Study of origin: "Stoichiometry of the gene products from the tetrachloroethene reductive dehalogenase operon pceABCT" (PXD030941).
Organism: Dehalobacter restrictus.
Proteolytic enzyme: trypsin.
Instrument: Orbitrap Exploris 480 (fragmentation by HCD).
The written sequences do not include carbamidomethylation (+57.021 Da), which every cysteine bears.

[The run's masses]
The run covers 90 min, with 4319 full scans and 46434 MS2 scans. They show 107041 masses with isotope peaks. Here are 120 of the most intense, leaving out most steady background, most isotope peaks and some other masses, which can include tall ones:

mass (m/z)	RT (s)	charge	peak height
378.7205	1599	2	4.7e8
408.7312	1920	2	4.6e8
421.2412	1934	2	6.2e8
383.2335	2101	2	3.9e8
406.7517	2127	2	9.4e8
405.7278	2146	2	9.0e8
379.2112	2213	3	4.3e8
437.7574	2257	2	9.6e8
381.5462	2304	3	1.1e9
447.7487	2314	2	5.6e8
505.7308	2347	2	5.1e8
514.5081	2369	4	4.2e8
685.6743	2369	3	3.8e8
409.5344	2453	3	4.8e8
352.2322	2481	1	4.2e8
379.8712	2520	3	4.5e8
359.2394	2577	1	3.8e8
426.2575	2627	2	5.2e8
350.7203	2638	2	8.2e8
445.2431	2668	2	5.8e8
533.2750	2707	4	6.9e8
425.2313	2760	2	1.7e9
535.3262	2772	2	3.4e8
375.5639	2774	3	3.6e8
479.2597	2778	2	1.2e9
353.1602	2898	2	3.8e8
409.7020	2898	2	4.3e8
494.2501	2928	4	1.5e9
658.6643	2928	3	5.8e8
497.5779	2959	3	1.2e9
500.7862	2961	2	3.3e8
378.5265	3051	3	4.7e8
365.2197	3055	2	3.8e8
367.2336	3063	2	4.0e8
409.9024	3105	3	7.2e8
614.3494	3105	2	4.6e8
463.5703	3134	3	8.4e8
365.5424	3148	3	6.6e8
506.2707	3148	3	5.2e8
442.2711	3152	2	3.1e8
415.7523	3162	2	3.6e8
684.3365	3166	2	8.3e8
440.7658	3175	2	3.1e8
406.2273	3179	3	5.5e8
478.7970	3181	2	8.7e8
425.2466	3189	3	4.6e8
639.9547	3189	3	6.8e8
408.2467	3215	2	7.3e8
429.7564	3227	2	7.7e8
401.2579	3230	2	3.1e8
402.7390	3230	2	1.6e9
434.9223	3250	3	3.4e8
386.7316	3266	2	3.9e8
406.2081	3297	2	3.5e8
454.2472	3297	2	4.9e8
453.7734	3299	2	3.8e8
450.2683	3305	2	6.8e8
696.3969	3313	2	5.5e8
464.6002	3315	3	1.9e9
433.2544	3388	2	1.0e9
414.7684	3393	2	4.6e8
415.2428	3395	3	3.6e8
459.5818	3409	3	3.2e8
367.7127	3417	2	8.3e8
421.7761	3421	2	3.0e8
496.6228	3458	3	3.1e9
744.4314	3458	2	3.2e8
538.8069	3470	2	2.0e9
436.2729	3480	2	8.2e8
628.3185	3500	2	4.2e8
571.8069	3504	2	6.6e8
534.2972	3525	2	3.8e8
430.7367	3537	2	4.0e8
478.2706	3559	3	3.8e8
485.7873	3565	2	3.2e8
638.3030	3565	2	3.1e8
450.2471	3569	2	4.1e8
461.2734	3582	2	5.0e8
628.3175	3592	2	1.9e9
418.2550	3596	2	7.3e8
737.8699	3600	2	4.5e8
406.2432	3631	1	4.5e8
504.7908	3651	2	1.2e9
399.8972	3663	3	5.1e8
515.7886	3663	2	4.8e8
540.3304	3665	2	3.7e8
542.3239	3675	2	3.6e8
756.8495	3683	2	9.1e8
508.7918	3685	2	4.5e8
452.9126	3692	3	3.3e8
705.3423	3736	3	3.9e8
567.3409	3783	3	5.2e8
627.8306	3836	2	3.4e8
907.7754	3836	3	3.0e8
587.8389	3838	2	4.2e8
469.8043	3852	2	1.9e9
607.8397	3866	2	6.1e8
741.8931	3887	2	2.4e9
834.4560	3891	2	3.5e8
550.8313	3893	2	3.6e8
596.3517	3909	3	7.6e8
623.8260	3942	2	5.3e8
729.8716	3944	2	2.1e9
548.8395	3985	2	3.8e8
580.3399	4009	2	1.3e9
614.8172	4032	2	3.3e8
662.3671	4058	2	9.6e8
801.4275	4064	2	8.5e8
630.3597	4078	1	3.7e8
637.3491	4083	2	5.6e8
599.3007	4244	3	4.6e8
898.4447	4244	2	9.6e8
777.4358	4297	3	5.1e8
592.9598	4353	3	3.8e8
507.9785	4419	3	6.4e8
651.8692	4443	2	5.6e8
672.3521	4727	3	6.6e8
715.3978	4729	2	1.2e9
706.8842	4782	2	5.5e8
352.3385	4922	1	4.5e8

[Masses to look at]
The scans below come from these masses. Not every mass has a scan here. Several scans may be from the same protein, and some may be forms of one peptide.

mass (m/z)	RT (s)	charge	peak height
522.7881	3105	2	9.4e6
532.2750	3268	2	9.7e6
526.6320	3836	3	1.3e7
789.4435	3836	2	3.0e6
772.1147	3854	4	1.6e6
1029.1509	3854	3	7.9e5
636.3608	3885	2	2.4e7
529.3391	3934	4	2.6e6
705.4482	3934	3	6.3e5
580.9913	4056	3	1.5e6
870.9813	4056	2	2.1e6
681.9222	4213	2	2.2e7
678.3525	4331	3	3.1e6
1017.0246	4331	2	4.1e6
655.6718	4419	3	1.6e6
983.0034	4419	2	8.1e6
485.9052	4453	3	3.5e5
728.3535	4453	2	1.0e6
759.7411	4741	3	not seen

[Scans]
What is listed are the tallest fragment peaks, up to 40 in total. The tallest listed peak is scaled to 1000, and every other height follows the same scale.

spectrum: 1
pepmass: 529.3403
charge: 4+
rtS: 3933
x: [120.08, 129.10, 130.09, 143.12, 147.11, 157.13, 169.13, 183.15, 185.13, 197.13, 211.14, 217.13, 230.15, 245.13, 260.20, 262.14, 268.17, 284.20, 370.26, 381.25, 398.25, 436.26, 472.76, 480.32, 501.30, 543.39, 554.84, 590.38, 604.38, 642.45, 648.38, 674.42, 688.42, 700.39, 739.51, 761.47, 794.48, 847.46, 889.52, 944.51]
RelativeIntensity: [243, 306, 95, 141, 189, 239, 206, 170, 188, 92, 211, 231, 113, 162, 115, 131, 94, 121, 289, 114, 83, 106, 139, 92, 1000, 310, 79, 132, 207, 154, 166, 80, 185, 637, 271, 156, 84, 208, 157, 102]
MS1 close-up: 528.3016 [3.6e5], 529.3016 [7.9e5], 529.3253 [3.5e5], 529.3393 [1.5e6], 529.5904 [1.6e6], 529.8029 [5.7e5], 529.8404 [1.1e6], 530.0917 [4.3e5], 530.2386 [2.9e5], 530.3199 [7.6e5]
Peptide call: ALTKPIKLENVPAPVALVLK
Confidence in the match: 90%
Ion assignments:
129.10 → y1-H2O
130.09 → y1-NH3
147.11 → y1
157.13 → a2
185.13 → b2
260.20 → y2
268.17 → b3-H2O
284.20 → internal-VAL
370.26 → y7^2+
381.25 → internal-PVAL
480.32 → internal-PVALV
543.39 → y5
554.84 → b10^2+
604.38 → b11^2+
642.45 → y6
688.42 → b13^2+
739.51 → y7

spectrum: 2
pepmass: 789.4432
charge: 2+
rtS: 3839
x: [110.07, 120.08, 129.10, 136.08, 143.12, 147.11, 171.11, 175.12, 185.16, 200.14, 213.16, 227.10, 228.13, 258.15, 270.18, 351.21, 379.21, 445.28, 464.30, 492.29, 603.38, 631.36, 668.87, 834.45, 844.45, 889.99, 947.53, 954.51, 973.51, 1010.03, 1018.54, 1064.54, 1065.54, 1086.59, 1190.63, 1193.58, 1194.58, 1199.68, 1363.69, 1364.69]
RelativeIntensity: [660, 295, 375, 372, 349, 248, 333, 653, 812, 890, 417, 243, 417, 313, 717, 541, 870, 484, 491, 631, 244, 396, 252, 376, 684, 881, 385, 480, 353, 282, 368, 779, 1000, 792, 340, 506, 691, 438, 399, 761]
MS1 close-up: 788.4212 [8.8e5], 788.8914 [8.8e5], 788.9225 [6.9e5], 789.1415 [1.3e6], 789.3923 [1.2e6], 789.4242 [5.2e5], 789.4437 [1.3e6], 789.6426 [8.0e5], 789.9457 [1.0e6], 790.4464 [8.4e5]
Peptide call: LGAHIINDIWGLQK
Confidence in the match: 99%
Ion assignments:
110.07 → imm. H
129.10 → y1-H2O
143.12 → a2
147.11 → y1
171.11 → b2
258.15 → y2-NH3
351.21 → a4
379.21 → b4
445.28 → y4
464.30 → a5
492.29 → b5
631.36 → y5
668.87 → y11^2+
834.45 → b8
947.53 → b9
973.51 → y8
1086.59 → y9
1190.63 → b11
1199.68 → y10

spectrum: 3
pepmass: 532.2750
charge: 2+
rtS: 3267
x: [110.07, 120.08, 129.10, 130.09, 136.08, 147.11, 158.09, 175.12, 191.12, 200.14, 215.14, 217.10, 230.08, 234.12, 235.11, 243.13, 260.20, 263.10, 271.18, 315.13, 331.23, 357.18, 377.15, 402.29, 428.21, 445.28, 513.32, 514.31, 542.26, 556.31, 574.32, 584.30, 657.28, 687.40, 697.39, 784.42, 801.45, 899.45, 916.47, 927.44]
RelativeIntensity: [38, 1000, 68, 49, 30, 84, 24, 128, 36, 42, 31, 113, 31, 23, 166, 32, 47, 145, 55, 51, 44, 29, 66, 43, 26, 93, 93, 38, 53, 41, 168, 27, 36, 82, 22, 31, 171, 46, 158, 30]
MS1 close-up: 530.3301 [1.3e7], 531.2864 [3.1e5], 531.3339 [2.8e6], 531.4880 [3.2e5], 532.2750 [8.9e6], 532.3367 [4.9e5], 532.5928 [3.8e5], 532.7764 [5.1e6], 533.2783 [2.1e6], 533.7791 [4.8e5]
Peptide call: FDNIENALK
Confidence in the match: 99%
Ion assignments:
120.08 → imm. F
129.10 → y1-H2O
130.09 → y1-NH3
147.11 → y1
215.14 → internal-IE-CO
230.08 → internal-DN
235.11 → a2
243.13 → internal-IE
260.20 → y2
263.10 → b2
315.13 → internal-ENA
331.23 → y3
357.18 → internal-NIE
377.15 → b3
428.21 → internal-IENA
445.28 → y4
556.31 → y5-H2O
574.32 → y5
687.40 → y6
784.42 → y7-NH3
801.45 → y7
899.45 → y8-NH3
916.47 → y8

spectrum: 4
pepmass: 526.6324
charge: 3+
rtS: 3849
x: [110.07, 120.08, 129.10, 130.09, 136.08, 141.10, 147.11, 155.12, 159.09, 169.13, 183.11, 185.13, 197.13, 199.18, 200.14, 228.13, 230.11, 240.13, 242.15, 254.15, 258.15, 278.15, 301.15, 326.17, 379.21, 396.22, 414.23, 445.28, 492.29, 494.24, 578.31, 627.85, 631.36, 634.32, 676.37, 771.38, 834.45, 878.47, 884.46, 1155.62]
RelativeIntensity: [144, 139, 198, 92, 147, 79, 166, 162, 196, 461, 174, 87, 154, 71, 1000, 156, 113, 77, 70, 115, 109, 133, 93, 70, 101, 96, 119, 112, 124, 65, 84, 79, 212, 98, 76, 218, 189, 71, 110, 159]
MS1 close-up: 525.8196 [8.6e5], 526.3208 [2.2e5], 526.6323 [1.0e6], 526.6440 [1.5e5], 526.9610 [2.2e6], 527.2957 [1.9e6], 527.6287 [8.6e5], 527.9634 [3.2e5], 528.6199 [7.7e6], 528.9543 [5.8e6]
The same neutral mass as scan 2, at another charge and at about the same time. Shared peaks include that scan's b4, b5, b8, y1, y4 and y5.
Peptide call: LGAHIINDIWGLQK
Confidence in the match: 99%
Ion assignments:
110.07 → imm. H
129.10 → y1-H2O
130.09 → y1-NH3
147.11 → y1
159.09 → imm. W
242.15 → b3
258.15 → y2-NH3
379.21 → b4
445.28 → y4
492.29 → b5
631.36 → y5
834.45 → b8

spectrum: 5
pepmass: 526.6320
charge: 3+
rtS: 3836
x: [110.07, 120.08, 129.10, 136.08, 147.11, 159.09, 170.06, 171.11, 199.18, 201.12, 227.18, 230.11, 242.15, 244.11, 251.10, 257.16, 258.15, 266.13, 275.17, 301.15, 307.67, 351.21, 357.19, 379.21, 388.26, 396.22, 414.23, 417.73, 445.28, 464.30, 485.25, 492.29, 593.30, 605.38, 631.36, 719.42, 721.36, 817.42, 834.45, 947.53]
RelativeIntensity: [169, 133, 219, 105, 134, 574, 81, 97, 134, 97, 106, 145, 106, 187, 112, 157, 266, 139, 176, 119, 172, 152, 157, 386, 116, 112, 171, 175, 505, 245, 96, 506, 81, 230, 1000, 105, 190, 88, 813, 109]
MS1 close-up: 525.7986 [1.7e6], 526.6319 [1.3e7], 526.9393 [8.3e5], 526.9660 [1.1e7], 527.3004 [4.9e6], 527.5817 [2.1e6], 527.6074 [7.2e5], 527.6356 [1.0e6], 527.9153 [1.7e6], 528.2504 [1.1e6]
Same precursor as scan 4 and at about the same time. Shared peaks include scan 4's b3, b4, b5, b8, y1, y4 and y5.
Peptide call: LGAHIINDIWGLQK
Confidence in the match: 99%
Ion assignments:
110.07 → imm. H
129.10 → y1-H2O
147.11 → y1
159.09 → imm. W
171.11 → b2
199.18 → internal-II-CO
227.18 → internal-II
242.15 → b3
244.11 → internal-WG
257.16 → y2-H2O
258.15 → y2-NH3
266.13 → internal-GAH
275.17 → y2
307.67 → y5-NH3^2+
351.21 → a4
357.19 → internal-IWG
379.21 → b4
388.26 → y3
417.73 → b8^2+
445.28 → y4
464.30 → a5
485.25 → internal-WGLQ
492.29 → b5
605.38 → b6
631.36 → y5
719.42 → b7
817.42 → b8-NH3
834.45 → b8
947.53 → b9

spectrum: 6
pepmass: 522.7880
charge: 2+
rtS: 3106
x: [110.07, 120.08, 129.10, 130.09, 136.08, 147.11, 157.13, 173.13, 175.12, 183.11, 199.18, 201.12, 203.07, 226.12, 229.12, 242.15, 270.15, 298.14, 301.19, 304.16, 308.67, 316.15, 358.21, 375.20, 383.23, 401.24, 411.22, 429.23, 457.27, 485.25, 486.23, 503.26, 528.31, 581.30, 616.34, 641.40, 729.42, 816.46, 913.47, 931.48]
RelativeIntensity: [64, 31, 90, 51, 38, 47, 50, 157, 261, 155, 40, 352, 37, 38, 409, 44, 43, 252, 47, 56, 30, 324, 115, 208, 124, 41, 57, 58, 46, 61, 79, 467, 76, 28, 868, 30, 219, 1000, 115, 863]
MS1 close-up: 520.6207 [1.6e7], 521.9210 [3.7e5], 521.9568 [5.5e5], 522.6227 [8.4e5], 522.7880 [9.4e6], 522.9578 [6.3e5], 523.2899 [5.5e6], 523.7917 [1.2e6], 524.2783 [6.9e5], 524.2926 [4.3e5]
Peptide call: IDSLLQAER
Confidence in the match: 99%
Ion assignments:
175.12 → y1
201.12 → a2
203.07 → internal-DS
229.12 → b2
242.15 → internal-LQ
298.14 → b3-H2O
304.16 → y2
308.67 → y5^2+
316.15 → b3
375.20 → y3
401.24 → a4
411.22 → b4-H2O
429.23 → b4
485.25 → y4-H2O
486.23 → y4-NH3
503.26 → y4
616.34 → y5
729.42 → y6
816.46 → y7
913.47 → y8-H2O
931.48 → y8

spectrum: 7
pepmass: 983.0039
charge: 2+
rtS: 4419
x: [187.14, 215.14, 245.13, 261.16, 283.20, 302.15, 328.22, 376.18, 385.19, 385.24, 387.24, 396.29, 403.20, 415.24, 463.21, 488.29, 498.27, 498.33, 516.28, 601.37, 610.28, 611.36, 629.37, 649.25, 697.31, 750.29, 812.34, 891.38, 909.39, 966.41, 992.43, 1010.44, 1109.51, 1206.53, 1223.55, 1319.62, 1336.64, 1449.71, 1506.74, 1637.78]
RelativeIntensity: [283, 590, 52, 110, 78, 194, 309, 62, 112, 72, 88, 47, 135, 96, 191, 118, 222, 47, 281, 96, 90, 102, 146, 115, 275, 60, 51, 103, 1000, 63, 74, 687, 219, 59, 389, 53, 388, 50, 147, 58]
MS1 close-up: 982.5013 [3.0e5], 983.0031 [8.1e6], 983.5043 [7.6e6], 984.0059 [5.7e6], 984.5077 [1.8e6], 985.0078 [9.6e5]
Peptide call: TLIMGILNVTPDSFSDGGK
Confidence in the match: 99%
Ion assignments:
187.14 → a2
215.14 → b2
245.13 → internal-IM
261.16 → y3
302.15 → internal-IMG
328.22 → b3
376.18 → y4
415.24 → internal-LIMG
463.21 → y5
488.29 → a5
498.27 → b5-H2O
516.28 → b5
601.37 → a6
610.28 → y6
611.36 → b6-H2O
629.37 → b6
649.25 → internal-PDSFSD
697.31 → y7
812.34 → y8
891.38 → y9-H2O
909.39 → y9
992.43 → y10-H2O
1010.44 → y10
1109.51 → y11
1206.53 → y12-NH3
1223.55 → y12
1319.62 → y13-NH3
1336.64 → y13
1449.71 → y14
1506.74 → y15
1637.78 → y16

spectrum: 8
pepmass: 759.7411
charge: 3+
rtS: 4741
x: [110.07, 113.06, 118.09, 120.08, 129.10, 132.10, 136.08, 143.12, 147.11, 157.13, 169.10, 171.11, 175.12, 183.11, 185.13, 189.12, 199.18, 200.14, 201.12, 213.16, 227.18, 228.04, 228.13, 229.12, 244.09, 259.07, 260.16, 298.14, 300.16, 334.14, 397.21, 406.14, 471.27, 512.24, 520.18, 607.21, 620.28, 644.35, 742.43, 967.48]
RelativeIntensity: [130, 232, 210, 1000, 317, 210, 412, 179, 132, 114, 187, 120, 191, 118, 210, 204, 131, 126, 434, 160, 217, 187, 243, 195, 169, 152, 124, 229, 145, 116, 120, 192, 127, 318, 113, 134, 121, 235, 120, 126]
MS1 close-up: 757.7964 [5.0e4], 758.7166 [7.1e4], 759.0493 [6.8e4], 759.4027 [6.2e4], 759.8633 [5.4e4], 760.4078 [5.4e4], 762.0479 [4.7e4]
Peptide call: no confident match

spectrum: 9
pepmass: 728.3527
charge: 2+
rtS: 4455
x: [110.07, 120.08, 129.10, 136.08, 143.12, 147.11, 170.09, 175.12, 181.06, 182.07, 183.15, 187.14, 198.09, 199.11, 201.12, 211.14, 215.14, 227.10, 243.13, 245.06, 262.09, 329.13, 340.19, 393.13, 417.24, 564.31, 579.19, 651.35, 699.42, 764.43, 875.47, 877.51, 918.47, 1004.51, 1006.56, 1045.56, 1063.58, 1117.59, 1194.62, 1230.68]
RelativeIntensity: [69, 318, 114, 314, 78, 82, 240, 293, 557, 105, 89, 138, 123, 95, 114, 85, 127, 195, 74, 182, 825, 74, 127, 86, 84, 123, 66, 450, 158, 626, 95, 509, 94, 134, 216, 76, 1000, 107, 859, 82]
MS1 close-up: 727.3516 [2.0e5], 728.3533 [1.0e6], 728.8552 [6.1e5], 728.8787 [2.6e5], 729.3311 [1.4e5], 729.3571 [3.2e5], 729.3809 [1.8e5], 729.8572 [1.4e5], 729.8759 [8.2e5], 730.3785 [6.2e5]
Peptide call: NM(ox)MGEILSFLER
Confidence in the match: 99%
Ion assignments:
120.08 → imm. F
175.12 → y1
198.09 → b2-CH4SO
201.12 → internal-LS
215.14 → internal-EI-CO
243.13 → internal-EI
245.06 → b2-NH3
262.09 → b2
329.13 → b3-CH4SO
393.13 → b3
417.24 → y3
564.31 → y4
579.19 → b5
651.35 → y5
764.43 → y6
877.51 → y7
1006.56 → y8
1045.56 → y9-H2O
1063.58 → y9
1194.62 → y10

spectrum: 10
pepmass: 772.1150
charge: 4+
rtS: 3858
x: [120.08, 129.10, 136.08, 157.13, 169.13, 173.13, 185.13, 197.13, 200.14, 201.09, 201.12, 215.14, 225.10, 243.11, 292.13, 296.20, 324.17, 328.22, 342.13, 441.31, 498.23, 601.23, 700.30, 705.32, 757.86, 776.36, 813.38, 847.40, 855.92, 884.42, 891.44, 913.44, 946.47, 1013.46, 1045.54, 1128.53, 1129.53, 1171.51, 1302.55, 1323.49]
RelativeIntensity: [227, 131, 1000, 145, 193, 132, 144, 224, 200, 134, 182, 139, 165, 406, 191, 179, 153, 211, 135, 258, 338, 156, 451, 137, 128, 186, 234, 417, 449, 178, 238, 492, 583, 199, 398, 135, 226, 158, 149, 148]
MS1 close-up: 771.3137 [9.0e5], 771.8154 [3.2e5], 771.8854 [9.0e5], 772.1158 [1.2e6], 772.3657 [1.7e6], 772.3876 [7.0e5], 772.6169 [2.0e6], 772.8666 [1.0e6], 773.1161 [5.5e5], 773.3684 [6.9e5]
Peptide call: DPEMAGVIAEYQAPVVIMHNQDHTEYK
Confidence in the match: 90%
Ion assignments:
129.10 → y1-H2O
136.08 → imm. Y
157.13 → internal-IA-CO
169.13 → internal-PV-CO
185.13 → internal-IA
197.13 → internal-PV
201.09 → internal-AE
292.13 → internal-YQ
296.20 → internal-PVV
342.13 → b3
601.23 → b6
700.30 → b7
757.86 → y12^2+
813.38 → b8
847.40 → y14-NH3^2+
855.92 → y14^2+
884.42 → b9
891.44 → y15^2+
946.47 → y16-H2O^2+
1013.46 → b10
1128.53 → y19-NH3^2+
1171.51 → y9
1302.55 → y10

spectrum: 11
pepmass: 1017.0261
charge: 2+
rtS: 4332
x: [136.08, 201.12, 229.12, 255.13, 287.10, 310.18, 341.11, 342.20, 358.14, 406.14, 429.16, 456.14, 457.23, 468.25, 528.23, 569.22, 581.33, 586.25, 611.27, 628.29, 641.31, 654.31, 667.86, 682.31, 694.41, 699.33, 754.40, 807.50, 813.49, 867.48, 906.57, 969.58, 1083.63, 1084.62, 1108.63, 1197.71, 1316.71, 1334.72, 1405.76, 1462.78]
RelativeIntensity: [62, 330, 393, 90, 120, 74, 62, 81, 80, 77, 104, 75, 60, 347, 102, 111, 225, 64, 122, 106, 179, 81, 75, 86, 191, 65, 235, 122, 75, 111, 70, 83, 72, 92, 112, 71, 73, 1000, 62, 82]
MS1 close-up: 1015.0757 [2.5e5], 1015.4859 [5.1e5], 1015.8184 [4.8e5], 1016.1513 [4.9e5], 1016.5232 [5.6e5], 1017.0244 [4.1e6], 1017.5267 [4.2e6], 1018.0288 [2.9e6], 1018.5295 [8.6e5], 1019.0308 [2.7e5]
Peptide call: DLLDNGAPESDVLLIGTYK
Confidence in the match: 99%
Ion assignments:
136.08 → imm. Y
201.12 → a2
229.12 → b2
287.10 → internal-DNG
310.18 → y2
342.20 → b3
358.14 → internal-DNGA
429.16 → internal-PESD
457.23 → b4
468.25 → y4
528.23 → internal-PESDV
581.33 → y5
611.27 → b6-NH3
628.29 → b6
641.31 → internal-PESDVL
667.86 → y12^2+
682.31 → b7-NH3
694.41 → y6
699.33 → b7
807.50 → y7
906.57 → y8
1108.63 → y10
1316.71 → y12-H2O
1334.72 → y12
1405.76 → y13
1462.78 → y14

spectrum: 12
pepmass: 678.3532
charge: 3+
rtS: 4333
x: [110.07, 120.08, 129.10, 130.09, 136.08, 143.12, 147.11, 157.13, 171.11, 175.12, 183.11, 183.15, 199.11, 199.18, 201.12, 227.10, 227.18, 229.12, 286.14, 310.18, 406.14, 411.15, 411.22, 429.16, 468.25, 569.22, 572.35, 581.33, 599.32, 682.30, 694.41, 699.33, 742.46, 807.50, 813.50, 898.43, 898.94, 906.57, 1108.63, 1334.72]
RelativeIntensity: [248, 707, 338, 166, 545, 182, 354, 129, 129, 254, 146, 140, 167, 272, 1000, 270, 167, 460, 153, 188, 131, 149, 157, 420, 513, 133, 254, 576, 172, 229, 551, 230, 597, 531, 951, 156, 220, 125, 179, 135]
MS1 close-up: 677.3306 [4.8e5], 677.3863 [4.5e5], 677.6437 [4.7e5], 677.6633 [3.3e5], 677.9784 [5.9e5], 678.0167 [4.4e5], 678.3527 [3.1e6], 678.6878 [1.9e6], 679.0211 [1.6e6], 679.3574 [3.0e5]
The same neutral mass as scan 11, at another charge and at about the same time. The peaks in common include that scan's y2, y4, y5, y6, y7, y8, y10 and y12.
Peptide call: DLLDNGAPESDVLLIGTYK
Confidence in the match: 99%
Ion assignments:
129.10 → y1-H2O
130.09 → y1-NH3
136.08 → imm. Y
143.12 → internal-IG-CO
147.11 → y1
171.11 → internal-IG
199.11 → internal-PE-CO
199.18 → internal-LL-CO
201.12 → a2
227.10 → internal-PE
227.18 → internal-LL
229.12 → b2
310.18 → y2
411.22 → y3
429.16 → internal-PESD
468.25 → y4
581.33 → y5
682.30 → b7-NH3
694.41 → y6
699.33 → b7
807.50 → y7
906.57 → y8
1108.63 → y10
1334.72 → y12

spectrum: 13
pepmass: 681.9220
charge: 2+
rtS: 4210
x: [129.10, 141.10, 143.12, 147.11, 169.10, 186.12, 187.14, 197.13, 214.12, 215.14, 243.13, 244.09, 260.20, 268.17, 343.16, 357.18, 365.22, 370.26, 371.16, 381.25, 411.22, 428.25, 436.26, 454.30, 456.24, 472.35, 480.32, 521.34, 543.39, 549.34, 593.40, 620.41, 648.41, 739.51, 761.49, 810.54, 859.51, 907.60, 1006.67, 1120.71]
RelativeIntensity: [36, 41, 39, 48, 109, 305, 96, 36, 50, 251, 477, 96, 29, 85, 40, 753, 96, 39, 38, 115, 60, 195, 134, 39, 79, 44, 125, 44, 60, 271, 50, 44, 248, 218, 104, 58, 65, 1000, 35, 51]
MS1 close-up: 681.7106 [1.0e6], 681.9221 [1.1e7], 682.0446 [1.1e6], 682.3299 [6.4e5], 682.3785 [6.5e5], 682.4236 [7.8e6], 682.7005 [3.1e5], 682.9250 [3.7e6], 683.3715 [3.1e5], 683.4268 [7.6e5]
Against scan 1, this peptide measures about 751.50 Da lighter. The peaks in common include scan 1's y1, y2, y5, y7 and y7^2+.
Peptide call: LENVPAPVALVLK
Confidence in the match: 99%
Ion assignments:
129.10 → y1-H2O
141.10 → internal-PA-CO
147.11 → y1
169.10 → internal-PA
186.12 → internal-NV-CO
197.13 → internal-VP
214.12 → internal-NV
215.14 → a2
243.13 → b2
244.09 → internal-EN
260.20 → y2
268.17 → internal-VPA
343.16 → internal-ENV
357.18 → b3
365.22 → internal-VPAP
370.26 → y7^2+
381.25 → internal-PVAL
428.25 → a4
436.26 → internal-PAPVA
454.30 → y9^2+
456.24 → b4
472.35 → y4
480.32 → internal-PVALV
543.39 → y5
549.34 → internal-PAPVAL
593.40 → internal-PVALVL
739.51 → y7
810.54 → y8
907.60 → y9
1006.67 → y10
1120.71 → y11

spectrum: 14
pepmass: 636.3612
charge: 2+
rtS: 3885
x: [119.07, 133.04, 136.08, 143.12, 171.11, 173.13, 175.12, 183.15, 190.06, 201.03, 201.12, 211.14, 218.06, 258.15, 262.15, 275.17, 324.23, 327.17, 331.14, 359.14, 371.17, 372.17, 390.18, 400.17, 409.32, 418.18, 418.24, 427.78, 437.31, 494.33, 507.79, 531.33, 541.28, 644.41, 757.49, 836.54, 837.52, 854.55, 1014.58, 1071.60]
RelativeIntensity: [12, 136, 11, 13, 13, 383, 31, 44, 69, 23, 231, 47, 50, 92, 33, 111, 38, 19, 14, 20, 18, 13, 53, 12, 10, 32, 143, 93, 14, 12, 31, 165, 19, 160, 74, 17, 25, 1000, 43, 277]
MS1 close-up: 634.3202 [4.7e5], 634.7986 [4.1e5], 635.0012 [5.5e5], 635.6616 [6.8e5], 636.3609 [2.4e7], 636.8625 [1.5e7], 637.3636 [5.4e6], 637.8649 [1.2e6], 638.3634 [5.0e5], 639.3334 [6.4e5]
Peptide call: SLGCPLLLGVSR
Confidence in the match: 99%
Ion assignments:
133.04 → imm. C(cam)
143.12 → internal-LG-CO
171.11 → internal-LG
173.13 → a2
175.12 → y1
183.15 → internal-PL-CO
190.06 → internal-GC-CO
201.12 → b2
211.14 → internal-PL
218.06 → internal-GC
258.15 → b3
262.15 → y2
324.23 → internal-PLL
331.14 → internal-LGC
371.17 → internal-CPL
390.18 → a4
400.17 → b4-H2O
418.18 → b4
418.24 → y4
427.78 → y8^2+
437.31 → internal-PLLL
494.33 → internal-PLLLG
507.79 → y9^2+
531.33 → y5
644.41 → y6
757.49 → y7
836.54 → y8-H2O
837.52 → y8-NH3
854.55 → y8
1014.58 → y9
1071.60 → y10

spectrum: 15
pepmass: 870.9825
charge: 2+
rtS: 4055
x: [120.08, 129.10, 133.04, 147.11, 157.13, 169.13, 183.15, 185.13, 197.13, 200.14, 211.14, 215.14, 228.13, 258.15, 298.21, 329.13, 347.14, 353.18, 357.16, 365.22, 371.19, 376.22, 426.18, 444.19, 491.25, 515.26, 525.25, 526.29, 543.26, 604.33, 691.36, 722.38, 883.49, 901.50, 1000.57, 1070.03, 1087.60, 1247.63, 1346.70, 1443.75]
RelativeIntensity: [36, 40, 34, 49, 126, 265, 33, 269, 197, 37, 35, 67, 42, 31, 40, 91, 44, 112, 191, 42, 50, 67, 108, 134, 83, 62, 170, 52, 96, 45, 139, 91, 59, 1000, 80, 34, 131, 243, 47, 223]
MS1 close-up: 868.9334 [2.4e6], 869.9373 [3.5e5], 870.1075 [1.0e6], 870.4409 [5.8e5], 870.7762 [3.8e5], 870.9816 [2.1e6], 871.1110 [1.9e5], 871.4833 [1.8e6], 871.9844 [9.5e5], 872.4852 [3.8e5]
Peptide call: ALIPVCSVPISIDTQK
Confidence in the match: 99%
Ion assignments:
129.10 → y1-H2O
133.04 → imm. C(cam)
147.11 → y1
157.13 → a2
169.13 → internal-PV-CO
183.15 → internal-IP-CO
185.13 → b2
197.13 → internal-PV
211.14 → internal-IP
258.15 → y2-NH3
298.21 → b3
329.13 → internal-VCS-H2O
347.14 → internal-VCS
357.16 → internal-PVC
376.22 → y3
444.19 → internal-PVCS
491.25 → y4
543.26 → internal-PVCSV
604.33 → y5
691.36 → y6
722.38 → y13^2+
883.49 → y8-H2O
901.50 → y8
1000.57 → y9
1087.60 → y10
1247.63 → y11
1346.70 → y12
1443.75 → y13

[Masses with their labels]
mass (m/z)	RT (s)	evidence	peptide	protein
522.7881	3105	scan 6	IDSLLQAER	folP
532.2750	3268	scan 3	FDNIENALK	folP
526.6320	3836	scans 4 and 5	LGAHIINDIWGLQK	folP
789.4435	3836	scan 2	LGAHIINDIWGLQK	folP
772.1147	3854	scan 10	DPEMAGVIAEYQAPVVIMHNQDHTEYK	folP
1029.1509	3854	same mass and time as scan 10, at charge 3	DPEMAGVIAEYQAPVVIMHNQDHTEYK	folP
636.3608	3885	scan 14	SLGCPLLLGVSR	folP
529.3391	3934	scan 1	ALTKPIKLENVPAPVALVLK	folP
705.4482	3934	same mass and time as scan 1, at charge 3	ALTKPIKLENVPAPVALVLK	folP
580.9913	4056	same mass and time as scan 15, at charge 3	ALIPVCSVPISIDTQK	folP
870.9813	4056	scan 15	ALIPVCSVPISIDTQK	folP
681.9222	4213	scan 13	LENVPAPVALVLK	folP
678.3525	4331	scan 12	DLLDNGAPESDVLLIGTYK	folP
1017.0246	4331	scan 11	DLLDNGAPESDVLLIGTYK	folP
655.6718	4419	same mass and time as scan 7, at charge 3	TLIMGILNVTPDSFSDGGK	folP
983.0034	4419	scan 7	TLIMGILNVTPDSFSDGGK	folP
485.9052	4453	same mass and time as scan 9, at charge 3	NM(ox)MGEILSFLER	folP
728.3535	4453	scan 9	NM(ox)MGEILSFLER	folP
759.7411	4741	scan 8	unlabelled	-

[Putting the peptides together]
- Scans 1, 2, 3, 4, 5, 6, 7, 9, 10, 11, 12, 13, 14 and 15: 11 peptides of Dihydropteroate synthase (folP, A0A857DDS3). These scans cover residues 14-22, 41-60, 75-93, 144-171, 213-228, 238-290 and 332-343 of its 407 residues.